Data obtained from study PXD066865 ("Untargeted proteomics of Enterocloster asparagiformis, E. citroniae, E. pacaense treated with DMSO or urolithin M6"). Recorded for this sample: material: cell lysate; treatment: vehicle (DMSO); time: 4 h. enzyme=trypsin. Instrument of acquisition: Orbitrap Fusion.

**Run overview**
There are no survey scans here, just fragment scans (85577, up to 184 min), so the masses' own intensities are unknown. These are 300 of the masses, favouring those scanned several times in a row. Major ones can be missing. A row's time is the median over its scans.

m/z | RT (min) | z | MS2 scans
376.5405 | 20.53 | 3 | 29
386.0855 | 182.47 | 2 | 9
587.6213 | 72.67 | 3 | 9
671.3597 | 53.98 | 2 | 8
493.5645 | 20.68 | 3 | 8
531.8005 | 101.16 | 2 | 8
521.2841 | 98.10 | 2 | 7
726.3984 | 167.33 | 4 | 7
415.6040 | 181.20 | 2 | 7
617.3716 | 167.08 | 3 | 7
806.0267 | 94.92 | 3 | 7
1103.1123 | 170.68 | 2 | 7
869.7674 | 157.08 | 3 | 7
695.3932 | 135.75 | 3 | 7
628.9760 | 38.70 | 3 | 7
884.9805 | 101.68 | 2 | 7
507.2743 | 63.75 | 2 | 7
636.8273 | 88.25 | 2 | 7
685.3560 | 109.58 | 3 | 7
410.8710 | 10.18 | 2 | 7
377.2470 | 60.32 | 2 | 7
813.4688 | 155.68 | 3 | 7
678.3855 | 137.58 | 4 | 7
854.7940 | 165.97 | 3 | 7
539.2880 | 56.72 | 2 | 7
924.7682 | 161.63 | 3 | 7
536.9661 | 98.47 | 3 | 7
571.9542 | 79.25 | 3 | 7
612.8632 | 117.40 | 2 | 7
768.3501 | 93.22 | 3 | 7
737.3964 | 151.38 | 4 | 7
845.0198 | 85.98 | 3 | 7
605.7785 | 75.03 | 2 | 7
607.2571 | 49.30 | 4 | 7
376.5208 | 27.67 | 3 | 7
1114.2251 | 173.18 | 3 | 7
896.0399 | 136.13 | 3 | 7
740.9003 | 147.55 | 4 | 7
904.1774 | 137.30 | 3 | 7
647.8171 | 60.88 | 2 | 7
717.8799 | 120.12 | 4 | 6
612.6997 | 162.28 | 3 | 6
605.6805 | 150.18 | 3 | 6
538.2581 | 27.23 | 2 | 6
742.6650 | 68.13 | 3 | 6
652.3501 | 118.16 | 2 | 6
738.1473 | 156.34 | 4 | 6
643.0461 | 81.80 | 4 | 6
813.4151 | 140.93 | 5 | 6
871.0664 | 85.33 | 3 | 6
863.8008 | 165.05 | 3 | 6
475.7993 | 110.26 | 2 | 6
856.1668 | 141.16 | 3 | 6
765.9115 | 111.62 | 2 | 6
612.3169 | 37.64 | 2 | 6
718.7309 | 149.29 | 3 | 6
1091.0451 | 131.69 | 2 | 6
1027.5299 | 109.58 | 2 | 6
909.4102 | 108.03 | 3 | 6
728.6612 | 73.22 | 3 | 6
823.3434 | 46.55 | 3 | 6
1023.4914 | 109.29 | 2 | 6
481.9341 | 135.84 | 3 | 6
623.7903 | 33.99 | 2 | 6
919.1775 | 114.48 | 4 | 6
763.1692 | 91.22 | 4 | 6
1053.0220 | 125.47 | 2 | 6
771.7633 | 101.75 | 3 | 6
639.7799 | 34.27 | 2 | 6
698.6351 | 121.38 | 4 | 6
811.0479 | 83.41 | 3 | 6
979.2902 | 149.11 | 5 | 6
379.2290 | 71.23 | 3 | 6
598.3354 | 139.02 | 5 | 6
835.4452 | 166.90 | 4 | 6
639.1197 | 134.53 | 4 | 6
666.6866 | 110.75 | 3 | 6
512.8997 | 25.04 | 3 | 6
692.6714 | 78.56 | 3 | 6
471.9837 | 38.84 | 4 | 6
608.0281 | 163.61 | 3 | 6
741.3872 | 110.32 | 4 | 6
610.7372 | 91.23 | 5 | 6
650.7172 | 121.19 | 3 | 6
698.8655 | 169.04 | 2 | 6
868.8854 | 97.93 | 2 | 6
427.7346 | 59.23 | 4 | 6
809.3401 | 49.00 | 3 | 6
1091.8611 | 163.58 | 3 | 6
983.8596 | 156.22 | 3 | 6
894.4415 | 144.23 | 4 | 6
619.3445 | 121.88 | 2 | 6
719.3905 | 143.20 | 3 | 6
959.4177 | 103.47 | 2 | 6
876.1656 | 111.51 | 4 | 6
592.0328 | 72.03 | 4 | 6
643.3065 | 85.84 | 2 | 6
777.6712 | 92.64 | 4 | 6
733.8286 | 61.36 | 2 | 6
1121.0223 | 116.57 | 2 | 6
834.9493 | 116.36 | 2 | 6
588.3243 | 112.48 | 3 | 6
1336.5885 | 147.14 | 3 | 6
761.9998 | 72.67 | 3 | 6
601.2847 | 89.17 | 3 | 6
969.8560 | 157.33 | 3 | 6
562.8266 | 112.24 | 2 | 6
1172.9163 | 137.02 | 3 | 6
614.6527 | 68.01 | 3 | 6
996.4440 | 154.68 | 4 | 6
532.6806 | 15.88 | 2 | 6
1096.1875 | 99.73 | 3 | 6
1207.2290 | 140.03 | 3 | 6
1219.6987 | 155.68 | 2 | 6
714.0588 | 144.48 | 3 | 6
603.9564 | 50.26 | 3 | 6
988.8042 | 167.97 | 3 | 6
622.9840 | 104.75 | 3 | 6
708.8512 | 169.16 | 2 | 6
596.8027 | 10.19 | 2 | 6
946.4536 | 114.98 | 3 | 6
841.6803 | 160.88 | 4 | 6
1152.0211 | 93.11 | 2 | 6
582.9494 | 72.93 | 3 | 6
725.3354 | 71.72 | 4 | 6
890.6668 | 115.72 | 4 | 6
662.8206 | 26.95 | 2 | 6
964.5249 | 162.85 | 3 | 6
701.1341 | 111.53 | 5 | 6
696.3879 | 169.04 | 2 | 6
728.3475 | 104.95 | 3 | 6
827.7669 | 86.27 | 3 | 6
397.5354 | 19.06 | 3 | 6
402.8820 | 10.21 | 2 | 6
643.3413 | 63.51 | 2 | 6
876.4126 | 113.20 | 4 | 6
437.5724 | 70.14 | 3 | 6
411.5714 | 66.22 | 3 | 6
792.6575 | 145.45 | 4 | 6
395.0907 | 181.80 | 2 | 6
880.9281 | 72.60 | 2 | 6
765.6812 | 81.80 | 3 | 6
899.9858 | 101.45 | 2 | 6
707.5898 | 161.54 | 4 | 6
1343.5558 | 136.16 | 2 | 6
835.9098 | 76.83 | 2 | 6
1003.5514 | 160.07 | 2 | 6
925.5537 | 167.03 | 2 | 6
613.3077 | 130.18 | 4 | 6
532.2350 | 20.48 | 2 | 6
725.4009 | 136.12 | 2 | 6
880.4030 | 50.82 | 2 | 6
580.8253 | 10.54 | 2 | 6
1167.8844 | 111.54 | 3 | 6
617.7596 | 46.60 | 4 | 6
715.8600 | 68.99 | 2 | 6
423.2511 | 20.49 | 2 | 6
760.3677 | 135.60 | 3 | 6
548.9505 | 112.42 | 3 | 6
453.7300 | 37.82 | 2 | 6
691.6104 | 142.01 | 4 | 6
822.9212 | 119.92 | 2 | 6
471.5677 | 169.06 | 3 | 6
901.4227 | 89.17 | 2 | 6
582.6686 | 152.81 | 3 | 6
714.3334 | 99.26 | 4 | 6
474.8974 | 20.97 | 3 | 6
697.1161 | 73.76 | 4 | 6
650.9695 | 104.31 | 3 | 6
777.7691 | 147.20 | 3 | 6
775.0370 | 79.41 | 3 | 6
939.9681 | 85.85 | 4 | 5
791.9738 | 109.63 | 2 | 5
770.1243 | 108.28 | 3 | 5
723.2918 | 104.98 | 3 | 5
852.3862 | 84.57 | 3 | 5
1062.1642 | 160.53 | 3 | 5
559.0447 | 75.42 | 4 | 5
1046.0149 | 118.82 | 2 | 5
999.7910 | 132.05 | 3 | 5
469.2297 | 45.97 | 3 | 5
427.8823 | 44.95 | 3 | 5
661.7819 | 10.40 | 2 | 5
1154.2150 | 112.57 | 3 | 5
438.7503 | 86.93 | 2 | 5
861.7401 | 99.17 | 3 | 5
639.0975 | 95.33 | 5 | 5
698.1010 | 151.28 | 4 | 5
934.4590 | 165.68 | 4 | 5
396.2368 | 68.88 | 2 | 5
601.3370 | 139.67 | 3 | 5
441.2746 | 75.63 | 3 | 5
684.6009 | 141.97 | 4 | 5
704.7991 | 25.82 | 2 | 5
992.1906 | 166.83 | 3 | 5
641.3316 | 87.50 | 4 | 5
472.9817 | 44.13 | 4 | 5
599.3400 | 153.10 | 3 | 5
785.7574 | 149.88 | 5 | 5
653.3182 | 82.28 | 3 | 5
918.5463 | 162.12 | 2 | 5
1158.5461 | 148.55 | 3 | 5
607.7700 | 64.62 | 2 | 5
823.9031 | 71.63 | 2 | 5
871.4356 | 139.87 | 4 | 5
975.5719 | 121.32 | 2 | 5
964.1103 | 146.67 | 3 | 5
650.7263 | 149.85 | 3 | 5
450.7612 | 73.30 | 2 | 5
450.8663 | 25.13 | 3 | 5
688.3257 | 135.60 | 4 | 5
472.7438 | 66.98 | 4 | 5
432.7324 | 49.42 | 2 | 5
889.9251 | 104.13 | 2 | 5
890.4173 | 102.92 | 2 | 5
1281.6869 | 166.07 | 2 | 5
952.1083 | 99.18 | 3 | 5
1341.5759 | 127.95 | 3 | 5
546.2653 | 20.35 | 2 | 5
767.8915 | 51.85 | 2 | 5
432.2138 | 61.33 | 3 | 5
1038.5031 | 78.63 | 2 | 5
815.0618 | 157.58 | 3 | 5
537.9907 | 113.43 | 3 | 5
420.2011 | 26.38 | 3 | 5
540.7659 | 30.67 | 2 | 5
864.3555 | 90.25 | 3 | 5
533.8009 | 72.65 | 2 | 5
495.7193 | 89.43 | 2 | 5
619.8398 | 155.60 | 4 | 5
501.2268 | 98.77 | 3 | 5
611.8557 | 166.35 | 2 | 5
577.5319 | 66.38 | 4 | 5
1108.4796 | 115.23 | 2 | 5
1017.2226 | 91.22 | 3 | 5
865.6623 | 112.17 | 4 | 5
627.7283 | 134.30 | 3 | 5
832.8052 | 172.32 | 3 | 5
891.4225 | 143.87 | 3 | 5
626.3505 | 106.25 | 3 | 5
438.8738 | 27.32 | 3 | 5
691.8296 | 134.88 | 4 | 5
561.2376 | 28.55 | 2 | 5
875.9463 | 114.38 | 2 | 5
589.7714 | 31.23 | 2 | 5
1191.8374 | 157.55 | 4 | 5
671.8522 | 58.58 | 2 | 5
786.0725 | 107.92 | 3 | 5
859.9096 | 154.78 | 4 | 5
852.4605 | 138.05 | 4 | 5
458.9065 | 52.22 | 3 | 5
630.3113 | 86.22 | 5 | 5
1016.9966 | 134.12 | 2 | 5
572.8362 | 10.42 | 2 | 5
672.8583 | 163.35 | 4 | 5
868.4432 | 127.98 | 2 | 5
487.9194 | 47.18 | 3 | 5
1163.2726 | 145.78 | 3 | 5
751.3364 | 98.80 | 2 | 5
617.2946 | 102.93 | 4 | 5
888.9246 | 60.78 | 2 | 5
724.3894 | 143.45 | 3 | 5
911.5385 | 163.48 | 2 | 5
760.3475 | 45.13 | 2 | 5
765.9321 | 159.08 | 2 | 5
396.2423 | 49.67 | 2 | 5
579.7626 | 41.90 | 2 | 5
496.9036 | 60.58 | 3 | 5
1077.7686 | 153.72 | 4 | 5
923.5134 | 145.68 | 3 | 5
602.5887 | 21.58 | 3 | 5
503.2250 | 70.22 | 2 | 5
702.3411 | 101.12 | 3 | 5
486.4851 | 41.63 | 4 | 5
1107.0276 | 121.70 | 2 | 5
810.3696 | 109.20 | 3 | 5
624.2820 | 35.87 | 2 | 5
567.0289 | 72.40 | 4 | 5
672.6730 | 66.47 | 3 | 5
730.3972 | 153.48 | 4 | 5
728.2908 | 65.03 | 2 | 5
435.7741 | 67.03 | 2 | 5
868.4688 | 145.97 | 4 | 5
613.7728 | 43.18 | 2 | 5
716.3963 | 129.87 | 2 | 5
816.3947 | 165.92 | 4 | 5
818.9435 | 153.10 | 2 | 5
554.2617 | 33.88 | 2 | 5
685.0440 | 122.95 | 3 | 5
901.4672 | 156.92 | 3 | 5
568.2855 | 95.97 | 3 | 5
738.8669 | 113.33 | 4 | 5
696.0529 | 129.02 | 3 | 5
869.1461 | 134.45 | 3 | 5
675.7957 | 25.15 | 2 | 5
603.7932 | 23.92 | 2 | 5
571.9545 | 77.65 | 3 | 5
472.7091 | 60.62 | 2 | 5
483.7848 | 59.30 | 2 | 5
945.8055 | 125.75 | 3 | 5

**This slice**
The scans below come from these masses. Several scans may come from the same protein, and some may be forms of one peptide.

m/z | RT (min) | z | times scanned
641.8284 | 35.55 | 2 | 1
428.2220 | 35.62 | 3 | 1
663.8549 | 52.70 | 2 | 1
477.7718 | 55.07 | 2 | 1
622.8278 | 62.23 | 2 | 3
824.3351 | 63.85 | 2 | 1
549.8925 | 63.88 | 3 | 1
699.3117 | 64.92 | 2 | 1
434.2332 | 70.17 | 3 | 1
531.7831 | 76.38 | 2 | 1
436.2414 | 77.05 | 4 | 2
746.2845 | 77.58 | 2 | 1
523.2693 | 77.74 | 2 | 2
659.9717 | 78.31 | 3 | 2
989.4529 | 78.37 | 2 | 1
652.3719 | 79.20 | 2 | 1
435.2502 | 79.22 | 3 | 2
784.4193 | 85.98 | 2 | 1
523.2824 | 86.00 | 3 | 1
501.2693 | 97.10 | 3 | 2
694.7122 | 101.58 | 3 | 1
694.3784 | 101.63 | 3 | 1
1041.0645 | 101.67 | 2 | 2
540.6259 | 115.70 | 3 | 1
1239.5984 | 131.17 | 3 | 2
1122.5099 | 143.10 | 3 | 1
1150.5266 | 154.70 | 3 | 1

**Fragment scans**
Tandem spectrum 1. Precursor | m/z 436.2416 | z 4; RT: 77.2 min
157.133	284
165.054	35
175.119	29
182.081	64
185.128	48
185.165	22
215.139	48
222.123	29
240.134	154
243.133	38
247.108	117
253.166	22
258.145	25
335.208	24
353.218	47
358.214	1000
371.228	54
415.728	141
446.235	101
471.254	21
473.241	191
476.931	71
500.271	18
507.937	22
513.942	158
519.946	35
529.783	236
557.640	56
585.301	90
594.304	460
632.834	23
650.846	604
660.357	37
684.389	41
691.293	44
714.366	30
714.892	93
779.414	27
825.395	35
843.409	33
Marked peaks:
157.133 a2+
175.119 y1+
185.128 b2+
215.139 int(LE-CO)
240.134 int(EK-H2O)
243.133 int(LE)
258.145 int(EK)
353.218 int(LEK-H2O)
358.214 y6++
371.228 int(LEK)
415.728 y7++
446.235 y4+
473.241 y8++
476.931 y12+++
500.271 int(EKIE)
519.946 y13+++
529.783 y9++
557.640 y14+++
594.304 y10++
650.846 y11++
684.389 b6+
714.892 y12++
779.414 y13++
Best hit: ALEKIELDDIRPSSR, probability 99%
From: ATP-binding cassette domain-containing protein (WMQ36_16865, A0ABV1DBW7, Enterocloster hominis)

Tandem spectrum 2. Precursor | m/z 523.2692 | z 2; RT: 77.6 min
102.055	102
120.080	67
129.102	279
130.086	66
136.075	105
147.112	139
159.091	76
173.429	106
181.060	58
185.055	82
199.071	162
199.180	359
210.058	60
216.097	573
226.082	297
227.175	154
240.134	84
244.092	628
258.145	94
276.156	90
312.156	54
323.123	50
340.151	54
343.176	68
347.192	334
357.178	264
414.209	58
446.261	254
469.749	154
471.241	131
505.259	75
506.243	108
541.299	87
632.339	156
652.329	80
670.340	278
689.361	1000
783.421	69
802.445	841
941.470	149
Marked peaks:
102.055 imm. E
129.102 y1-H2O+
130.086 y1-NH3+
147.112 y1+
159.091 imm. W
216.097 a2+
226.082 b2-H2O+
244.092 b2+
258.145 y2-H2O+
276.156 y2+
340.151 b3-NH3+
343.176 int(GWV)
347.192 y3+
357.178 b3+
446.261 y4+
632.339 y5+
689.361 y6+
802.445 y7+
Best hit: NELGWVAEK, probability 99%
From: UDP-glucose 4-epimerase (galE, C0D9F1, [Clostridium] asparagiforme)

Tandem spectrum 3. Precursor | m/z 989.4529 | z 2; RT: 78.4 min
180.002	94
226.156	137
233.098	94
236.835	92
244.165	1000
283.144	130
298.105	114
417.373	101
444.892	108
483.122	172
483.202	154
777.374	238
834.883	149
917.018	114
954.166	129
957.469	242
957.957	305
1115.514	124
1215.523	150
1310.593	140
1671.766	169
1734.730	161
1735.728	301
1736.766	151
Marked peaks:
226.156 y2-H2O+
244.165 y2+
283.144 a2+
777.374 y15++
1215.523 y11+
1734.730 b16+
1735.728 b16+ M+1
Best hit: YFNPIGAHESGM(+15.99)IGEDPK, probability 60%
From: UDP-glucose 4-epimerase (galE, C0D9F1, [Clostridium] asparagiforme), if the peptide is right

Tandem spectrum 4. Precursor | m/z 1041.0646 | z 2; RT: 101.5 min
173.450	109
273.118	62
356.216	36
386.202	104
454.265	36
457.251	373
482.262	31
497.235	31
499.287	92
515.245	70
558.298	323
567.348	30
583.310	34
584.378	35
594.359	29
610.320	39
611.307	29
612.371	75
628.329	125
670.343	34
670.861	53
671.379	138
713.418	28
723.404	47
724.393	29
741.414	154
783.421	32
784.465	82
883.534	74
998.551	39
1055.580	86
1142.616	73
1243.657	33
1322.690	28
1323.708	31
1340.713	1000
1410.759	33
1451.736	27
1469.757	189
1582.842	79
Marked peaks:
273.118 int(SGQ)
386.202 int(LSGQ)
457.251 y4+
482.262 b5-NH3+
499.287 b5+
558.298 y5+
584.378 a6+
594.359 b6-H2O+
612.371 b6+
670.861 y13++
671.379 y6+
713.418 a7+
723.404 b7-H2O+
724.393 b7-NH3+
741.414 b7+
784.465 y7+
883.534 y8+
998.551 y9+
1055.580 y10+
1142.616 y11+
1243.657 y12+
1322.690 y13-H2O+
1340.713 y13+
1451.736 y14-H2O+
1469.757 y14+
1582.842 y15+
Best hit: ILSGQLEPTSGDVIITPGQR, probability 99%
From: ATP-binding cassette domain-containing protein (WMQ36_16865, A0ABV1DBW7, Enterocloster hominis)

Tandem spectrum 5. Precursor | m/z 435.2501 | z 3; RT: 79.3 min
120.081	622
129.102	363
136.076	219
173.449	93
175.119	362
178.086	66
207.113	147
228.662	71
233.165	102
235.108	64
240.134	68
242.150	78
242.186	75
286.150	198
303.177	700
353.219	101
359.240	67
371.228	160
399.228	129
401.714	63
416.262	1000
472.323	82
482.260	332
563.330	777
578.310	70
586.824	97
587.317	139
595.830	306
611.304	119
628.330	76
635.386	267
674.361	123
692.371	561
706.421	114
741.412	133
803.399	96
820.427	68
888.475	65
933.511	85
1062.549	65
Marked peaks:
120.081 imm. F
175.119 y1+
242.150 int(LQ)
242.186 b2+
286.150 y2-NH3+
303.177 y2+
353.219 b3-H2O+
371.228 b3+
401.714 y6-H2O++
416.262 y3+
563.330 y4+
586.824 y9-H2O++
587.317 y9-NH3++
595.830 y9++
674.361 y5-H2O+
692.371 y5+
741.412 b6+
803.399 y6-NH3+
820.427 y6+
888.475 b7+
933.511 y7+
1062.549 y8+
Best hit: IKELQEFIQR, probability 99%
From: ATP-binding cassette domain-containing protein (WMQ36_16865, A0ABV1DBW7, Enterocloster hominis)

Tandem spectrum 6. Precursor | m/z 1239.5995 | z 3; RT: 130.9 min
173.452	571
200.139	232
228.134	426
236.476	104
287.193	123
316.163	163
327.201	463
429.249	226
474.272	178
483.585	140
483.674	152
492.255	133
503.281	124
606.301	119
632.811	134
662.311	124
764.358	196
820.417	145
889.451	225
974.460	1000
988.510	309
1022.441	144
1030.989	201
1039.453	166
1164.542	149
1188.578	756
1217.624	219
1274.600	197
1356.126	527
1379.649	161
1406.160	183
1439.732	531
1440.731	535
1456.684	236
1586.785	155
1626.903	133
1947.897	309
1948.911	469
Marked peaks:
200.139 a2+
228.134 b2+
316.163 int(PAF)
327.201 b3+
429.249 int(PAFI)
474.272 b4+
492.255 y4+
606.301 y5+
820.417 y7+
889.451 b9-H2O+
974.460 y17++
988.510 b10-H2O+
1030.989 y18++
1188.578 y21++
1217.624 y11+
1274.600 y23++
1356.126 y24++
1947.897 y17+
1948.911 y17+ M+1
Best hit: NIVFSSSATVYGDPAFIPITEEC[+58.0055]PKGDITNPYGR, probability 90%
From: UDP-glucose 4-epimerase (galE, C0D9F1, [Clostridium] asparagiforme)

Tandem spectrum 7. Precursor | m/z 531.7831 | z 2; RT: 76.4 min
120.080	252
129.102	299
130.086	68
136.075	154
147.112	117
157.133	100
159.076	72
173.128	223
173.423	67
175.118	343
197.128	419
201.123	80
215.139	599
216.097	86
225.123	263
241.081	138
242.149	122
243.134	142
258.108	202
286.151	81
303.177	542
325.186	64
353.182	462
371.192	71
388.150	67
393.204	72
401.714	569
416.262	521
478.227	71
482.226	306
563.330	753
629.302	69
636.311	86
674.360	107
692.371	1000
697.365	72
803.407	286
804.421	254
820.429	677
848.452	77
Against scan 5, this peptide measures about 241.18 Da lighter. Recurring here: scan 5's y1+, y2+, y3+, y4+, y5+ and y6+.
Marked peaks:
120.080 imm. F
175.118 y1+
215.139 a2+
225.123 b2-H2O+
242.149 int(LQ)
243.134 b2+
258.108 int(QE)
286.151 y2-NH3+
303.177 y2+
353.182 b3-H2O+
371.192 b3+
401.714 y6-H2O++
416.262 y3+
482.226 b4-H2O+
563.330 y4+
674.360 y5-H2O+
692.371 y5+
803.407 y6-NH3+
820.429 y6+
Best hit: ELQEFIQR, probability 99%
From: ATP-binding cassette domain-containing protein (WMQ36_16865, A0ABV1DBW7, Enterocloster hominis)

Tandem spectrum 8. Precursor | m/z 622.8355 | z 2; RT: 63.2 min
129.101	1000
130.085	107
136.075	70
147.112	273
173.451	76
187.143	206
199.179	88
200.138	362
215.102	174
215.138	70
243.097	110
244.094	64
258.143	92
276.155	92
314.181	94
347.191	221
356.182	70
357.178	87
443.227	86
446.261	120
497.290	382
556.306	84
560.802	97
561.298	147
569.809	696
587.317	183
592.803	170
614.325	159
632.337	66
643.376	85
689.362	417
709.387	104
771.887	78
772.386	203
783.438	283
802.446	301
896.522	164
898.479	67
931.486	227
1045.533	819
Relative to scan 2, the neutral mass is about 199.13 Da heavier. The peaks in common include that scan's y1+, y2+, y3+, y4+, y5+, y6+ and y7+. Moved by the same mass: that scan's b2+ to 443.227 (b4+ here), b3+ to 556.306 (b5+ here).
Marked peaks:
129.101 y1-H2O+
130.085 y1-NH3+
147.112 y1+
200.138 b2+
244.094 int(NE)
258.143 y2-H2O+
276.155 y2+
314.181 b3+
347.191 y3+
357.178 int(NEL)
443.227 b4+
446.261 y4+
556.306 b5+
587.317 y10++
614.325 parent-NH3++
632.337 y5+
689.362 y6+
802.446 y7+
898.479 b8+
931.486 y8+
1045.533 y9+
Best hit: AKNELGWVAEK, probability 99%
From: UDP-glucose 4-epimerase (galE, C0D9F1, [Clostridium] asparagiforme)

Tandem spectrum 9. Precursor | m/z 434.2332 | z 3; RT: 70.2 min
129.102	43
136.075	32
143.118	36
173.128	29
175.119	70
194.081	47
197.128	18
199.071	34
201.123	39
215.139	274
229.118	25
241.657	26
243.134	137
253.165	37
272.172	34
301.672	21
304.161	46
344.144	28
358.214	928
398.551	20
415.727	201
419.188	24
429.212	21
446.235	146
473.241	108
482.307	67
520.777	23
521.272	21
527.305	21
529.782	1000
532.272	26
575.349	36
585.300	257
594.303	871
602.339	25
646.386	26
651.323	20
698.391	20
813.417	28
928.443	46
Against scan 1, the neutral mass is about 441.26 Da lighter. Recurring here: that scan's y1+, y4+, y6++, y7++, y8++, y9++ and y10++. Shifted by that mass: scan 1's b6+ to 243.134 (b2+ here).
Marked peaks:
175.119 y1+
201.123 int(LD-CO)
215.139 a2+
229.118 int(LD)
243.134 b2+
301.672 y5++
344.144 int(LDD)
358.214 y6++
415.727 y7++
429.212 y4-NH3+
446.235 y4+
473.241 y8++
520.777 y9-H2O++
521.272 y9-NH3++
529.782 y9++
594.303 y10++
602.339 y5+
698.391 y6-NH3+
813.417 y7-NH3+
928.443 y8-NH3+
Best hit: IELDDIRPSSR, probability 99%
From: ATP-binding cassette domain-containing protein (WMQ36_16865, A0ABV1DBW7, Enterocloster hominis)

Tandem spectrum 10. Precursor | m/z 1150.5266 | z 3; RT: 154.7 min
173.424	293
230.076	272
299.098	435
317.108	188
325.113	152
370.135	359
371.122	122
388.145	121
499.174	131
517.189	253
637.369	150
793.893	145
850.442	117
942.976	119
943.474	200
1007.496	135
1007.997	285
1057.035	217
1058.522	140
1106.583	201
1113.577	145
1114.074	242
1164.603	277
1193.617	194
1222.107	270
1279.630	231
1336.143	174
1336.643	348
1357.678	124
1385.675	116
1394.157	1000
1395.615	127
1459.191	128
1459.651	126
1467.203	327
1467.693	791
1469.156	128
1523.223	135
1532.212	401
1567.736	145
Marked peaks:
230.076 b2+
299.098 b3-H2O+
317.108 b3+
370.135 b4-H2O+
371.122 b4-NH3+
388.145 b4+
499.174 b5-H2O+
517.189 b5+
637.369 y5+
942.976 y15++
943.474 y15++ M+1
1007.496 y16++
1007.997 y16++ M+1
1057.035 y17++
1106.583 y9+
1113.577 y18++
1114.074 y18++ M+1
1193.617 y10+
1336.143 y22++
1336.643 y22++ M+1
1467.203 y24++
1467.693 y12-NH3+
1523.223 y25-NH3++
Best hit: DNSAEFDNDDTIVEWLTQYSPEKDVTYVR, probability 90%
From: a variant or close relative of ATP-binding cassette domain-containing protein (WMQ36_16865, A0ABV1DBW7, Enterocloster hominis)

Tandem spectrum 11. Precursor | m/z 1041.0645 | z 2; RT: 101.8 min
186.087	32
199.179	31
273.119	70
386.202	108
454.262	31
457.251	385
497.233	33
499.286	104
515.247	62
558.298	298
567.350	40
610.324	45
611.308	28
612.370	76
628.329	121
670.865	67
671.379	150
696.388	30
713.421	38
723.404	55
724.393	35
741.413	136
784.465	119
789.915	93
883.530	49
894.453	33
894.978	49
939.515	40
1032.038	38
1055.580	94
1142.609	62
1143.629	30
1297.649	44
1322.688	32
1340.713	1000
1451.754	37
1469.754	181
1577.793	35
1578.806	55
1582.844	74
The same precursor as scan 4 and at about the same time. Recurring here: that scan's y7+, y8+, y10+, y11+, y13+, y13++, y14+ and y15+.
Marked peaks:
186.087 int(GQ)
199.179 a2+
273.119 int(SGQ)
386.202 int(LSGQ)
457.251 y4+
499.286 b5+
558.298 y5+
612.370 b6+
670.865 y13++
671.379 y6+
713.421 a7+
723.404 b7-H2O+
724.393 b7-NH3+
741.413 b7+
784.465 y7+
883.530 y8+
939.515 b9+
1055.580 y10+
1142.609 y11+
1297.649 b13+
1322.688 y13-H2O+
1340.713 y13+
1451.754 y14-H2O+
1469.754 y14+
1582.844 y15+
Best hit: ILSGQLEPTSGDVIITPGQR, probability 99%
From: ATP-binding cassette domain-containing protein (WMQ36_16865, A0ABV1DBW7, Enterocloster hominis)

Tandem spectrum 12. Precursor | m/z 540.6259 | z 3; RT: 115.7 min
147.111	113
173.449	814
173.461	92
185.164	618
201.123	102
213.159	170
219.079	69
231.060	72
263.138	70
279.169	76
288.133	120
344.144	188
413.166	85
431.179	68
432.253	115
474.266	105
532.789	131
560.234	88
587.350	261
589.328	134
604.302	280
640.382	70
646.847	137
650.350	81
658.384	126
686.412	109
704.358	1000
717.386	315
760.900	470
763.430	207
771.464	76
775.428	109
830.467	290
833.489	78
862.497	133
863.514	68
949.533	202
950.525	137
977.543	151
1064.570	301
Marked peaks:
147.111 y1+
185.164 a2+
201.123 int(IS)
213.159 b2+
231.060 int(DD)
344.144 int(LDD)
431.179 int(DDIS)
532.789 y9++
589.328 y10++
604.302 y5+
646.847 y11++
704.358 y12++
717.386 y6+
760.900 y13++
830.467 y7+
977.543 y8+
1064.570 y9+
Best hit: VLDDISFILGREDK, probability 99%
From: ATP-binding cassette domain-containing protein (WMQ36_16865, A0ABV1DBW7, Enterocloster hominis)

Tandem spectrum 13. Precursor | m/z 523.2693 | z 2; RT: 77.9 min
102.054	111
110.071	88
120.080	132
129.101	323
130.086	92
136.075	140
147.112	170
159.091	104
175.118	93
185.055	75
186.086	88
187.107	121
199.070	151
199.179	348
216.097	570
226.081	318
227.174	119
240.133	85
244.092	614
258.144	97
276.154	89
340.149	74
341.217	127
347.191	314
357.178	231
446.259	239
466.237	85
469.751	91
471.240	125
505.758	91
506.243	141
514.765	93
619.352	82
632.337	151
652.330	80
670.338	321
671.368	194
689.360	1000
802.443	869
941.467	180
Same precursor as scan 2 and at about the same time. Shared peaks include that scan's b3+, y1+, y2+, y3+, y4+, y5+, y6+ and y7+.
Marked peaks:
102.054 imm. E
129.101 y1-H2O+
130.086 y1-NH3+
147.112 y1+
159.091 imm. W
216.097 a2+
226.081 b2-H2O+
244.092 b2+
258.144 y2-H2O+
276.154 y2+
340.149 b3-NH3+
347.191 y3+
357.178 b3+
446.259 y4+
632.337 y5+
689.360 y6+
802.443 y7+
Best hit: NELGWVAEK, probability 99%
From: UDP-glucose 4-epimerase (galE, C0D9F1, [Clostridium] asparagiforme)

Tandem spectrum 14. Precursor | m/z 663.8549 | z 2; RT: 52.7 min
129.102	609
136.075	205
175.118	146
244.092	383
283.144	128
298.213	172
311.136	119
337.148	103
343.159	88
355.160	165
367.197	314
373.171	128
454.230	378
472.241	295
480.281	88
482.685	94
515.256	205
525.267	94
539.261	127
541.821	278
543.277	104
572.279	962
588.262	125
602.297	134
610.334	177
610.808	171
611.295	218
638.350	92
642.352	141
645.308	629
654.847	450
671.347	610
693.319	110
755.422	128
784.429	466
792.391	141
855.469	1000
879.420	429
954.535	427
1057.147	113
Marked peaks:
175.118 y1+
244.092 int(NE)
355.160 b3-H2O+
373.171 b3+
454.230 b4-H2O+
472.241 b4+
515.256 y4+
525.267 b5-H2O+
541.821 y10++
543.277 b5+
572.279 y5+
638.350 b6-H2O+
654.847 parent-H2O++
671.347 y6+
755.422 b7+
784.429 y7+
855.469 y8+
954.535 y9+
Best hit: EDKVALVGPNER, probability 99%
From: ATP-binding cassette domain-containing protein (WMQ36_16865, A0ABV1DBW7, Enterocloster hominis)

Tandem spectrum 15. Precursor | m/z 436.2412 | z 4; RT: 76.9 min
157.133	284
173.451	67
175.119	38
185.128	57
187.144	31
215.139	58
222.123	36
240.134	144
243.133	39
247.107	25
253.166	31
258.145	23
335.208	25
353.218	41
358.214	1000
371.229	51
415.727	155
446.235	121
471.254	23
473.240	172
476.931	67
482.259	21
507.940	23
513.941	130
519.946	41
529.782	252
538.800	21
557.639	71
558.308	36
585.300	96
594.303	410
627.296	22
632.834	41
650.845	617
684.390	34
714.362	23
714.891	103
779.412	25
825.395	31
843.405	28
Same precursor as scan 1 and at about the same time. The peaks in common include scan 1's y9++, y10++, y11++, y12++, y12+++, y13++, y13+++ and y14+++.
Marked peaks:
157.133 a2+
175.119 y1+
185.128 b2+
215.139 int(LE-CO)
240.134 int(EK-H2O)
243.133 int(LE)
258.145 int(EK)
353.218 int(LEK-H2O)
358.214 y6++
371.229 int(LEK)
415.727 y7++
446.235 y4+
473.240 y8++
476.931 y12+++
519.946 y13+++
529.782 y9++
557.639 y14+++
594.303 y10++
650.845 y11++
684.390 b6+
714.891 y12++
779.412 y13++
Best hit: ALEKIELDDIRPSSR, probability 99%
From: ATP-binding cassette domain-containing protein (WMQ36_16865, A0ABV1DBW7, Enterocloster hominis)

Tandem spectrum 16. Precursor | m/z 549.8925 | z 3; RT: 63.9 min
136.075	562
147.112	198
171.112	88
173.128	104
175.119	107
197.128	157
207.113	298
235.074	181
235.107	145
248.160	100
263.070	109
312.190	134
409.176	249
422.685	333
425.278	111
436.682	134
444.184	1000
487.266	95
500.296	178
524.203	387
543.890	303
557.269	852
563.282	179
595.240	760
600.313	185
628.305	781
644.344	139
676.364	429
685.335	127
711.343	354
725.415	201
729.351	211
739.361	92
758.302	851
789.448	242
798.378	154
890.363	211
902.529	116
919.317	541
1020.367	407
Marked peaks:
136.075 imm. Y
147.112 y1+
207.113 int(YA-CO)
235.074 int(TC[+58.0055]-CO)
235.107 int(YA)
248.160 y2+
263.070 int(TC[+58.0055])
409.176 y3+
436.682 b8-H2O++
444.184 b4+
524.203 y4+
543.890 parent-H2O+++
557.269 b5+
595.240 y5+
600.313 a6+
628.305 b6+
711.343 b7-H2O+
729.351 b7+
758.302 y6+
890.363 b8+
919.317 y7+
1020.367 y8+
Best hit: RDGDIATC[+58.0055]YADC[+58.0055]TK, probability 90%
From: UDP-glucose 4-epimerase (galE, C0D9F1, [Clostridium] asparagiforme)
Further peaks fit a co-eluting peptide: TPLIISGQSGK, 2+, precursor 550.82. Ions: b3+ 312.190, b4+ 425.278, y6+ 563.282, y7+ 676.364, y8+ 789.448, y9+ 902.529

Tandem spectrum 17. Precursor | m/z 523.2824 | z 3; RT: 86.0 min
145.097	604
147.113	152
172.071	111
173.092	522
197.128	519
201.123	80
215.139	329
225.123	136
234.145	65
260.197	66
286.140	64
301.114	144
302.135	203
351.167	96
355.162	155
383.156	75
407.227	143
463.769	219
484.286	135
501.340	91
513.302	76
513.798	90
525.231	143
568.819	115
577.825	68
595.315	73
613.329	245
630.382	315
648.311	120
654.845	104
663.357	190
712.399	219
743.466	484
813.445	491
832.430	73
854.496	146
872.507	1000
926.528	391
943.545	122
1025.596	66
Marked peaks:
147.113 y1+
215.139 a2+
225.123 b2-H2O+
234.145 y2+
301.114 int(GNE)
407.227 y7++
463.769 y8++
484.286 y4+
513.302 y9++
525.231 b5-H2O+
568.819 y10-H2O++
577.825 y10++
595.315 y5-H2O+
613.329 y5+
654.845 y12-NH3++
663.357 y12++
712.399 y6+
813.445 y7+
926.528 y8+
1025.596 y9+
Best hit: EIGNEVLTVEHLSK, probability 99%
From: ATP-binding cassette domain-containing protein (WMQ36_16865, A0ABV1DBW7, Enterocloster hominis)
Further peaks fit a co-eluting peptide: TAEIEQLIK, 2+, precursor 522.80. Ions: b2+ 173.092, y2+ 260.197, b3+ 302.135, y4+ 501.340, y5+ 630.382, y6+ 743.466, y7+ 872.507, y8+ 943.545

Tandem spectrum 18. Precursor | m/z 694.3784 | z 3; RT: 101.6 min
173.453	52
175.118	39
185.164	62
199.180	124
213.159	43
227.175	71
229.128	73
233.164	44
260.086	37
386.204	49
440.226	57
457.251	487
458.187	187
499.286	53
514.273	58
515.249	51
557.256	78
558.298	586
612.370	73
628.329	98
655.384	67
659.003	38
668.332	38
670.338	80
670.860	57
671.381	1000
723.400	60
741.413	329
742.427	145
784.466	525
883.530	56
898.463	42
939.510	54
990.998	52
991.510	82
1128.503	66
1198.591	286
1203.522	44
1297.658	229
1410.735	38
The same neutral mass as scan 11, at another charge and at about the same time. Recurring here: that scan's b9+, b13+, y4+, y5+, y6+, y7+, y8+ and y13++.
Marked peaks:
175.118 y1+
185.164 int(VI-CO)
199.180 a2+
213.159 int(VI)
227.175 b2+
229.128 y4++
260.086 int(SGD)
386.204 int(LSGQ)
440.226 y4-NH3+
457.251 y4+
458.187 int(PTSGD)
499.286 b5+
557.256 int(PTSGDV)
558.298 y5+
612.370 b6+
670.860 y13++
671.381 y6+
723.400 b7-H2O+
741.413 b7+
784.466 y7+
883.530 y8+
939.510 b9+
1198.591 b12+
1297.658 b13+
1410.735 b14+
Best hit: ILSGQLEPTSGDVIITPGQR, probability 99%
From: ATP-binding cassette domain-containing protein (WMQ36_16865, A0ABV1DBW7, Enterocloster hominis)

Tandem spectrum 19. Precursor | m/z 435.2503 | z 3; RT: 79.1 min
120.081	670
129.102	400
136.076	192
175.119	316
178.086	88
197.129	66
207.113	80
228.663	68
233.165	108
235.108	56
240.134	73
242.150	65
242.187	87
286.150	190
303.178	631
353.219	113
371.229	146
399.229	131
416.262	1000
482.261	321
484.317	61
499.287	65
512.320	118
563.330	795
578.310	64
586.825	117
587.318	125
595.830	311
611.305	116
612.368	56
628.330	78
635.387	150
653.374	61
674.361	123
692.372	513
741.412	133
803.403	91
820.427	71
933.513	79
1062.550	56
The same precursor as scan 5 and at about the same time. Shared peaks include scan 5's y2+, y3+, y4+, y5+, y6+, y7+, y8+ and y9++.
Marked peaks:
120.081 imm. F
175.119 y1+
242.150 int(LQ)
242.187 b2+
286.150 y2-NH3+
303.178 y2+
353.219 b3-H2O+
371.229 b3+
416.262 y3+
484.317 b4+
499.287 int(KELQ)
563.330 y4+
586.825 y9-H2O++
587.318 y9-NH3++
595.830 y9++
612.368 b5+
674.361 y5-H2O+
692.372 y5+
741.412 b6+
803.403 y6-NH3+
820.427 y6+
933.513 y7+
1062.550 y8+
Best hit: IKELQEFIQR, probability 99%
From: ATP-binding cassette domain-containing protein (WMQ36_16865, A0ABV1DBW7, Enterocloster hominis)

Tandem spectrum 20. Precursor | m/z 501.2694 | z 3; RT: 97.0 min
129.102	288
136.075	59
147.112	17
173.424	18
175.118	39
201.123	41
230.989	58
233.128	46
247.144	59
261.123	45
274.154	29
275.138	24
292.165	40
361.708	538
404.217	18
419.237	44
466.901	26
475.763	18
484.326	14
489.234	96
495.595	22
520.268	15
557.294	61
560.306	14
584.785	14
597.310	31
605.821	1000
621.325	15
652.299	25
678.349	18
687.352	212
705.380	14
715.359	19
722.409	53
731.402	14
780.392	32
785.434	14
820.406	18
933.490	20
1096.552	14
Marked peaks:
136.075 imm. Y
175.118 y1+
233.128 int(YP-CO)
261.123 int(YP)
274.154 b2-H2O+
275.138 b2-NH3+
292.165 b2+
361.708 y5++
404.217 y9+++
419.237 y3+
475.763 y7++
489.234 int(PYID)
495.595 parent-NH3+++
557.294 y8++
597.310 y9-NH3++
605.821 y9++
678.349 y10-H2O++
687.352 y10++
705.380 y5-NH3+
722.409 y5+
780.392 b6+
820.406 y6-NH3+
933.490 y7-NH3+
1096.552 y8-NH3+
Best hit: KYPYIDFRPFR, probability 99%
From: ATP-binding cassette domain-containing protein (WMQ36_16865, A0ABV1DBW7, Enterocloster hominis)

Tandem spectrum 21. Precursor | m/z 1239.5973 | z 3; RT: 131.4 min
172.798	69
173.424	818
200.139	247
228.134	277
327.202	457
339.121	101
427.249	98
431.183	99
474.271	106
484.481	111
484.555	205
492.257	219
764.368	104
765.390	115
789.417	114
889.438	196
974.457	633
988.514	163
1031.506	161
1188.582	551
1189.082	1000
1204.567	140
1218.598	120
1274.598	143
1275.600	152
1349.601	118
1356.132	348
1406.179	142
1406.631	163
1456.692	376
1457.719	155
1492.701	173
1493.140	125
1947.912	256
Same precursor as scan 6. The peaks in common include scan 6's b3+, b4+, y4+, y17+, y17++, y21++, y23++ and y24++.
Marked peaks:
200.139 a2+
228.134 b2+
327.202 b3+
474.271 b4+
492.257 y4+
889.438 b9-H2O+
974.457 y17++
988.514 b10-H2O+
1188.582 y21++
1189.082 y21++ M+1
1274.598 y23++
1356.132 y24++
1492.701 b15-NH3+
1947.912 y17+
Best hit: NIVFSSSATVYGDPAFIPITEEC[+58.0055]PKGDITNPYGR, probability 60%
From: UDP-glucose 4-epimerase (galE, C0D9F1, [Clostridium] asparagiforme), if the peptide is right

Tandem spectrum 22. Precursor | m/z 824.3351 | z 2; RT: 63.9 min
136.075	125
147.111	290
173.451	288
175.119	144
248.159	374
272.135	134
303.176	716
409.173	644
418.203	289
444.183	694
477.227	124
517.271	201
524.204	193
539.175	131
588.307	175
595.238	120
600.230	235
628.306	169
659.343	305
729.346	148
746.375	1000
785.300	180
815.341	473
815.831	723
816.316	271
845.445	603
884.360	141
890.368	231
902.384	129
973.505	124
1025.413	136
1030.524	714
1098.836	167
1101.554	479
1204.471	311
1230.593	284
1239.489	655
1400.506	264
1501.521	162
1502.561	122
Same neutral mass as scan 16, in a different charge state and at about the same time. Shared peaks include scan 16's b6+, b7+, b8+, y1+, y2+, y3+, y4+ and y5+.
Marked peaks:
136.075 imm. Y
147.111 y1+
248.159 y2+
272.135 b2+
409.173 y3+
444.183 b4+
524.204 y4+
595.238 y5+
628.306 b6+
729.346 b7+
815.341 parent-H2O++
815.831 parent-NH3++
890.368 b8+
1204.471 y10+
1239.489 b11+
1400.506 b12+
Best hit: RDGDIATC[+58.0055]YADC[+58.0055]TK, probability 90%
From: UDP-glucose 4-epimerase (galE, C0D9F1, [Clostridium] asparagiforme)

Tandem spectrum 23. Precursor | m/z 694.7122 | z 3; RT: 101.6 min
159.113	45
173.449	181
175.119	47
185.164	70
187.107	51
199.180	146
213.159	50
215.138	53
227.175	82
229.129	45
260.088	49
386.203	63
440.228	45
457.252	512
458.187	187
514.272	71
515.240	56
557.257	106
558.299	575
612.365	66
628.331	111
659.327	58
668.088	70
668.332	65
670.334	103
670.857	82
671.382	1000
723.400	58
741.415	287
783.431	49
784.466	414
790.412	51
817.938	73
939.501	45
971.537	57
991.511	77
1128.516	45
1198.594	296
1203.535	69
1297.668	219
Marked peaks:
175.119 y1+
185.164 int(VI-CO)
199.180 a2+
213.159 int(VI)
215.138 int(IT)
227.175 b2+
229.129 y4++
260.088 int(SGD)
386.203 int(LSGQ)
440.228 y4-NH3+
457.252 y4+
458.187 int(PTSGD)
557.257 int(PTSGDV)
558.299 y5+
612.365 b6+
670.857 y13++
671.382 y6+
723.400 b7-H2O+
741.415 b7+
784.466 y7+
1198.594 b12+
1297.668 b13+
Best hit: ILSGQLEPTSGDVIITPGQR via the M+1 peak, probability 99%
From: ATP-binding cassette domain-containing protein (WMQ36_16865, A0ABV1DBW7, Enterocloster hominis)

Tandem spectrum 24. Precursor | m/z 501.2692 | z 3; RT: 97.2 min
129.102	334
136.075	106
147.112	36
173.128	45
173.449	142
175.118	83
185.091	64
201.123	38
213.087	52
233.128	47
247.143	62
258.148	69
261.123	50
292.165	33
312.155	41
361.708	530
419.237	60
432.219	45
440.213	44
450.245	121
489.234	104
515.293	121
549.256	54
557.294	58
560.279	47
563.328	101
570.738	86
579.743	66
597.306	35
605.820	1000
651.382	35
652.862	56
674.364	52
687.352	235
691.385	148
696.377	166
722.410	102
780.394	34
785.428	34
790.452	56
Same precursor as scan 20 and at about the same time. Recurring here: scan 20's b6+, y1+, y3+, y5+, y5++, y8++, y9++ and y10++.
Marked peaks:
136.075 imm. Y
175.118 y1+
233.128 int(YP-CO)
261.123 int(YP)
292.165 b2+
361.708 y5++
419.237 y3+
489.234 int(PYID)
557.294 y8++
597.306 y9-NH3++
605.820 y9++
687.352 y10++
722.410 y5+
780.394 b6+
Best hit: KYPYIDFRPFR, probability 99%
From: ATP-binding cassette domain-containing protein (WMQ36_16865, A0ABV1DBW7, Enterocloster hominis)

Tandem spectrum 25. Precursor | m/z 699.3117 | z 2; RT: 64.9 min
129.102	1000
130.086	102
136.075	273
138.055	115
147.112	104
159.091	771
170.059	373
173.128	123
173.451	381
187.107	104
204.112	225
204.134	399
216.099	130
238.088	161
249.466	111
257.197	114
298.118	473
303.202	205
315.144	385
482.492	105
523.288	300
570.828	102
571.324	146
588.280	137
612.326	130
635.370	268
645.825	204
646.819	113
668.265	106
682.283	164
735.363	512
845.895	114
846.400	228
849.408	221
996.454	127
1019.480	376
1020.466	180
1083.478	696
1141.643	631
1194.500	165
Marked peaks:
136.075 imm. Y
159.091 imm. W
187.107 y2-NH3+
204.134 y2+
216.099 int(QS)
298.118 b2-NH3+
303.202 y3+
315.144 b2+
523.288 y5+
735.363 y7+
849.408 y8+
996.454 y9+
1019.480 y10-CH4SO+
1083.478 y10+
1194.500 b10+
Best hit: WQSM(+15.99)NPDGYVKG, probability 99%
From: UDP-glucose 4-epimerase (galE, C0D9F1, [Clostridium] asparagiforme)

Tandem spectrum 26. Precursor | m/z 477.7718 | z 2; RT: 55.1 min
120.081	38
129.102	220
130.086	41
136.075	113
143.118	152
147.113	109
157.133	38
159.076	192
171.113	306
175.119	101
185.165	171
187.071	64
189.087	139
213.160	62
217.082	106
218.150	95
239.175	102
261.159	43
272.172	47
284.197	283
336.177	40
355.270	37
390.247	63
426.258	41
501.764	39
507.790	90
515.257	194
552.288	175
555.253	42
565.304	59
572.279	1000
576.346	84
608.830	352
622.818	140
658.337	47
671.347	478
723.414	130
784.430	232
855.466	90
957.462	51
Compared with scan 14, this peptide measures about 372.17 Da lighter. Shared peaks include that scan's y1+, y4+, y5+, y6+, y7+ and y8+. Moved by the same mass: scan 14's b5+ to 171.113 (b2+ here).
Marked peaks:
143.118 a2+
171.113 b2+
175.119 y1+
185.165 int(LV-CO)
213.160 int(LV)
284.197 b3+
336.177 y6++
515.257 y4+
555.253 y5-NH3+
572.279 y5+
671.347 y6+
784.430 y7+
855.466 y8+
Best hit: VALVGPNER, probability 99%
From: ATP-binding cassette domain-containing protein (WMQ36_16865, A0ABV1DBW7, Enterocloster hominis)

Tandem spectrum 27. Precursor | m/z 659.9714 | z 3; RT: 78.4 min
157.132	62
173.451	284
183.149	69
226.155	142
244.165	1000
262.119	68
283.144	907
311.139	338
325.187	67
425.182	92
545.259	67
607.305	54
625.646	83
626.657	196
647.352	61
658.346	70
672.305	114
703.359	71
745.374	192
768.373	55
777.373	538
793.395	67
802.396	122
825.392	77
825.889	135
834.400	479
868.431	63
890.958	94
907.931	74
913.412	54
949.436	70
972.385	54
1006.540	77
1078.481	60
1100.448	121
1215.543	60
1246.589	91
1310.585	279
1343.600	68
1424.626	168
Marked peaks:
226.155 y2-H2O+
244.165 y2+
262.119 int(FN)
283.144 a2+
311.139 b2+
325.187 int(NPI)
425.182 b3+
545.259 y5+
658.346 y6+
672.305 y13++
745.374 b7-H2O+
768.373 y15-H2O++
777.373 y15++
802.396 y16-CH4SO++
825.392 y16-H2O++
825.889 y16-NH3++
834.400 y16++
907.931 y17++
949.436 y9+
1078.481 y10+
1215.543 y11+
1343.600 y13+
Best hit: YFNPIGAHESGM(+15.99)IGEDPK, probability 99%
From: UDP-glucose 4-epimerase (galE, C0D9F1, [Clostridium] asparagiforme)

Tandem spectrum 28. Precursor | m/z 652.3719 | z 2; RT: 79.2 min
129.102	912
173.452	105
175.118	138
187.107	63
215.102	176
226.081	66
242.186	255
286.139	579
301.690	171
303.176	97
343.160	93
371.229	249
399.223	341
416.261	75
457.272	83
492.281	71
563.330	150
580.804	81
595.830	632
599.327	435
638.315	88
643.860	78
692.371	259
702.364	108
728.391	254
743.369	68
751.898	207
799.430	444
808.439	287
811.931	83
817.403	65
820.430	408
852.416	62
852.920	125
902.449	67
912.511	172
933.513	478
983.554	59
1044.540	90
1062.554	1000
Same neutral mass as scan 19, at another charge and at about the same time. The peaks in common include that scan's y2+, y3+, y4+, y5+, y6+, y7+, y8+ and y9++.
Marked peaks:
175.118 y1+
242.186 b2+
303.176 y2+
371.229 b3+
416.261 y3+
492.281 b8-H2O++
563.330 y4+
595.830 y9++
643.860 parent-NH3++
692.371 y5+
820.430 y6+
933.513 y7+
983.554 b8-H2O+
1044.540 y8-H2O+
1062.554 y8+
Best hit: IKELQEFIQR, probability 99%
From: ATP-binding cassette domain-containing protein (WMQ36_16865, A0ABV1DBW7, Enterocloster hominis)

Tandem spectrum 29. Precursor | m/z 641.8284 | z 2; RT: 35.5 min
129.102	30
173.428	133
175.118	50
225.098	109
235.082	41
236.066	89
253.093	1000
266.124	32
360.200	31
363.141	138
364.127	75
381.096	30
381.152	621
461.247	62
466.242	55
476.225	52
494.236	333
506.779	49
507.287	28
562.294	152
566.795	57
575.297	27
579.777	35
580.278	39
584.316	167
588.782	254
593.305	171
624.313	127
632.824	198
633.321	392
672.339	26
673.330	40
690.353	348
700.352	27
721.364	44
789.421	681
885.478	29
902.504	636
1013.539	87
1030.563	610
Marked peaks:
175.118 y1+
225.098 a2+
235.082 b2-H2O+
253.093 b2+
266.124 int(HQ)
360.200 y3+
363.141 b3-H2O+
364.127 b3-NH3+
381.152 b3+
461.247 y4+
466.242 a4+
476.225 b4-H2O+
494.236 b4+
506.779 y9-H2O++
562.294 y5+
575.297 b5-H2O+
584.316 y10++
593.305 b5+
632.824 parent-H2O++
633.321 parent-NH3++
672.339 y6-H2O+
673.330 y6-NH3+
690.353 y6+
721.364 b6+
789.421 y7+
885.478 y8-NH3+
902.504 y8+
1013.539 y9-NH3+
1030.563 y9+
Best hit: DHQIVQTTANR, probability 99%
From: ATP-binding cassette domain-containing protein (WMQ36_16865, A0ABV1DBW7, Enterocloster hominis)

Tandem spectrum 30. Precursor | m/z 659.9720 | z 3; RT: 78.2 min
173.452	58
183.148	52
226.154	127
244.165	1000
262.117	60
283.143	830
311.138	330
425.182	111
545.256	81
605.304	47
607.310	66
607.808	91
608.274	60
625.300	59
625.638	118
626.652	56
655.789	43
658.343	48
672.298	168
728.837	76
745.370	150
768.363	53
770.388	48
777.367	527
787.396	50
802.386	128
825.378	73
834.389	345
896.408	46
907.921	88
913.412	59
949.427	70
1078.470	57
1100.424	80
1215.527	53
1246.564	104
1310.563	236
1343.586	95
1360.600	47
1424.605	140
The same precursor as scan 27 and at about the same time. Shared peaks include that scan's y9+, y10+, y11+, y13+, y13++, y15++, y16++ and y17++.
Marked peaks:
226.154 y2-H2O+
244.165 y2+
262.117 int(FN)
283.143 a2+
311.138 b2+
425.182 b3+
545.256 y5+
605.304 int(PIGAHE)
608.274 y11++
658.343 y6+
672.298 y13++
728.837 y14++
745.370 b7-H2O+
768.363 y15-H2O++
777.367 y15++
802.386 y16-CH4SO++
825.378 y16-H2O++
834.389 y16++
907.921 y17++
949.427 y9+
1078.470 y10+
1215.527 y11+
1343.586 y13+
Best hit: YFNPIGAHESGM(+15.99)IGEDPK, probability 99%
From: UDP-glucose 4-epimerase (galE, C0D9F1, [Clostridium] asparagiforme)

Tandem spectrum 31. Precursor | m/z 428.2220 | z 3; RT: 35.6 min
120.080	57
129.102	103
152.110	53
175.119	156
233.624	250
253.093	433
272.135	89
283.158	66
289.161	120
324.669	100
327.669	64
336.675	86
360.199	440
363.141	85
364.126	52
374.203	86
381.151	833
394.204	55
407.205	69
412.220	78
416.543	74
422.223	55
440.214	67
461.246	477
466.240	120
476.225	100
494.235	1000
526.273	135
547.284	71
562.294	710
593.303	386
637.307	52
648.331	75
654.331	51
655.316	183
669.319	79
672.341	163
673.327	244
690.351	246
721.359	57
The same neutral mass as scan 29, at another charge and at about the same time. Recurring here: scan 29's b4+, b5+, b6+, y1+, y3+, y4+, y5+ and y6+.
Marked peaks:
175.119 y1+
253.093 b2+
272.135 y2-NH3+
289.161 y2+
336.675 y6-H2O++
360.199 y3+
363.141 b3-H2O+
364.126 b3-NH3+
381.151 b3+
461.246 y4+
466.240 a4+
476.225 b4-H2O+
494.235 b4+
562.294 y5+
593.303 b5+
672.341 y6-H2O+
673.327 y6-NH3+
690.351 y6+
721.359 b6+
Best hit: DHQIVQTTANR, probability 99%
From: ATP-binding cassette domain-containing protein (WMQ36_16865, A0ABV1DBW7, Enterocloster hominis)

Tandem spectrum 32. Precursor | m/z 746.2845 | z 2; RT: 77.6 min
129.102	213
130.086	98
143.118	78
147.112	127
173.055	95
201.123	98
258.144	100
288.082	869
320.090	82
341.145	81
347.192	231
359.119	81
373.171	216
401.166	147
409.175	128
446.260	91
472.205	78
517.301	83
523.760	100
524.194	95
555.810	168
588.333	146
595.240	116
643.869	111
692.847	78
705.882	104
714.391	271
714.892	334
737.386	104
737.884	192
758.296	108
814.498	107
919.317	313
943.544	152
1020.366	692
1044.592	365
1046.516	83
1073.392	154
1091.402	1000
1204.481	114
Compared with scan 22, this peptide measures about 156.10 Da lighter. The peaks in common include scan 22's y1+, y3+, y4+, y5+ and y10+. Shifted by that mass: that scan's b4+ to 288.082 (b3+ here), b6+ to 472.205 (b5+ here).
Marked peaks:
129.102 y1-H2O+
130.086 y1-NH3+
147.112 y1+
173.055 b2+
288.082 b3+
373.171 a4+
401.166 b4+
409.175 y3+
472.205 b5+
524.194 y4+
595.240 y5+
758.296 y6+
919.317 y7+
1020.366 y8+
1073.392 y9-H2O+
1091.402 y9+
1204.481 y10+
Best hit: DGDIATC[+58.0055]YADC[+58.0055]TK, probability 90%
From: UDP-glucose 4-epimerase (galE, C0D9F1, [Clostridium] asparagiforme)

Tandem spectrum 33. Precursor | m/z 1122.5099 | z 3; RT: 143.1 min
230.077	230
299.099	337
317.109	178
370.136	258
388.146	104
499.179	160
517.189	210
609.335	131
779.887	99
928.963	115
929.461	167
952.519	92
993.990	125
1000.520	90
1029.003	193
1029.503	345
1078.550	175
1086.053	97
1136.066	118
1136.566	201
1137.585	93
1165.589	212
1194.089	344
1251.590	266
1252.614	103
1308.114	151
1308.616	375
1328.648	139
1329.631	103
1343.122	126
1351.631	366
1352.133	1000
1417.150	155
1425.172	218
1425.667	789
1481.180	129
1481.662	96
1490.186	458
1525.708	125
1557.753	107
Marked peaks:
230.077 b2+
299.099 b3-H2O+
317.109 b3+
370.136 b4-H2O+
388.146 b4+
499.179 b5-H2O+
517.189 b5+
609.335 y5+
928.963 y15++
929.461 y15++ M+1
1029.003 y17++
1029.503 y17++ M+1
1078.550 y9+
1136.066 y19++
1136.566 y19++ M+1
1165.589 y10+
1308.114 y22++
1308.616 y22++ M+1
1328.648 y11+
1343.122 y23-NH3++
1351.631 y23++
1352.133 y23++ M+1
1425.172 y24++
1481.180 y25-NH3++
1557.753 y13+
Best hit: DNSAEFSNDDTIAEWLTQYSPEKDATYVR, probability 99%
From: ATP-binding cassette domain-containing protein (WMQ36_16865, A0ABV1DBW7, Enterocloster hominis)

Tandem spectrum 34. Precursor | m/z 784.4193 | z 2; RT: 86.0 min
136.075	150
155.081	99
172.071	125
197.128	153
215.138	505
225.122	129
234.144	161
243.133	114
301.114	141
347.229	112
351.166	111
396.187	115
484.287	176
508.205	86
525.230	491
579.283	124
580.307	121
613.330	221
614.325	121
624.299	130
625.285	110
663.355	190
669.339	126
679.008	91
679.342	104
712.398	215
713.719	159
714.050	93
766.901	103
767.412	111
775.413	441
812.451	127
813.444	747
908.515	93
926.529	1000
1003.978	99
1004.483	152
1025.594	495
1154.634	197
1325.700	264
Same neutral mass as scan 17, at another charge and at about the same time. Recurring here: scan 17's y2+, y4+, y5+, y6+, y7+, y8+, y9+ and y12++.
Marked peaks:
172.071 int(GN)
215.138 a2+
225.122 b2-H2O+
234.144 y2+
243.133 b2+
301.114 int(GNE)
347.229 y3+
396.187 b4-H2O+
484.287 y4+
525.230 b5-H2O+
613.330 y5+
624.299 b6-H2O+
625.285 b6-NH3+
663.355 y12++
712.398 y6+
775.413 parent-H2O++
813.444 y7+
908.515 y8-H2O+
926.529 y8+
1025.594 y9+
1154.634 y10+
1325.700 y12+
Best hit: EIGNEVLTVEHLSK, probability 99%
From: ATP-binding cassette domain-containing protein (WMQ36_16865, A0ABV1DBW7, Enterocloster hominis)

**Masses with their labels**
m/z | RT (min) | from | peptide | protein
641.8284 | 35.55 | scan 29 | DHQIVQTTANR | ATP-binding cassette domain-containing protein (A0ABV1DBW7)
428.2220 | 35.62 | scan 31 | DHQIVQTTANR | ATP-binding cassette domain-containing protein (A0ABV1DBW7)
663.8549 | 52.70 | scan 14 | EDKVALVGPNER | ATP-binding cassette domain-containing protein (A0ABV1DBW7)
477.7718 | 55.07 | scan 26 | VALVGPNER | ATP-binding cassette domain-containing protein (A0ABV1DBW7)
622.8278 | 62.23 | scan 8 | AKNELGWVAEK | galE
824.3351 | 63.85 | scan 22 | RDGDIATC[+58.0055]YADC[+58.0055]TK | galE
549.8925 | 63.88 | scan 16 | RDGDIATC[+58.0055]YADC[+58.0055]TK | galE
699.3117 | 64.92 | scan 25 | WQSM(+15.99)NPDGYVKG | galE
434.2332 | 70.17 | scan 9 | IELDDIRPSSR | ATP-binding cassette domain-containing protein (A0ABV1DBW7)
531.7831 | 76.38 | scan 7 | ELQEFIQR | ATP-binding cassette domain-containing protein (A0ABV1DBW7)
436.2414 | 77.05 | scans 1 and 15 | ALEKIELDDIRPSSR | ATP-binding cassette domain-containing protein (A0ABV1DBW7)
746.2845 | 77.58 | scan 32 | DGDIATC[+58.0055]YADC[+58.0055]TK | galE
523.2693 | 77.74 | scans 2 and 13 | NELGWVAEK | galE
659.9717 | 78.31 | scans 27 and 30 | YFNPIGAHESGM(+15.99)IGEDPK | galE
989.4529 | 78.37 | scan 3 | YFNPIGAHESGM(+15.99)IGEDPK (uncertain) | galE, if the peptide is right
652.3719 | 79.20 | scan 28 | IKELQEFIQR | ATP-binding cassette domain-containing protein (A0ABV1DBW7)
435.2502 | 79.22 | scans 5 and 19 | IKELQEFIQR | ATP-binding cassette domain-containing protein (A0ABV1DBW7)
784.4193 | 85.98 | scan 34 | EIGNEVLTVEHLSK | ATP-binding cassette domain-containing protein (A0ABV1DBW7)
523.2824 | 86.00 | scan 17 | EIGNEVLTVEHLSK | ATP-binding cassette domain-containing protein (A0ABV1DBW7)
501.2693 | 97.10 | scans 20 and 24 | KYPYIDFRPFR | ATP-binding cassette domain-containing protein (A0ABV1DBW7)
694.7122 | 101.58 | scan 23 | ILSGQLEPTSGDVIITPGQR via the M+1 peak | ATP-binding cassette domain-containing protein (A0ABV1DBW7)
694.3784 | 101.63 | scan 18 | ILSGQLEPTSGDVIITPGQR | ATP-binding cassette domain-containing protein (A0ABV1DBW7)
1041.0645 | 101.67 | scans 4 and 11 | ILSGQLEPTSGDVIITPGQR | ATP-binding cassette domain-containing protein (A0ABV1DBW7)
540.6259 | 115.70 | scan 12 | VLDDISFILGREDK | ATP-binding cassette domain-containing protein (A0ABV1DBW7)
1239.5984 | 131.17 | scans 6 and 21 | NIVFSSSATVYGDPAFIPITEEC[+58.0055]PKGDITNPYGR | galE
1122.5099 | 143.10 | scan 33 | DNSAEFSNDDTIAEWLTQYSPEKDATYVR | ATP-binding cassette domain-containing protein (A0ABV1DBW7)
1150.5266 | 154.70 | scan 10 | DNSAEFDNDDTIVEWLTQYSPEKDVTYVR | a variant or close relative of ATP-binding cassette domain-containing protein (A0ABV1DBW7)

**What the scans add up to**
- Scans 1, 4, 5, 7, 9, 10, 11, 12, 14, 15, 17, 18, 19, 20, 23, 24, 26, 28, 29, 31, 33 and 34: 13 peptides of ATP-binding cassette domain-containing protein (WMQ36_16865, A0ABV1DBW7, Enterocloster hominis) or of its close relatives.
- Scans 2, 6, 8, 13, 16, 22, 25, 27, 30 and 32: 7 peptides of UDP-glucose 4-epimerase (galE, C0D9F1, [Clostridium] asparagiforme). These scans cover residues 118-151, 177-194, 293-317 and 329-340 of its 340 residues. Scans 3 and 21 may belong here too.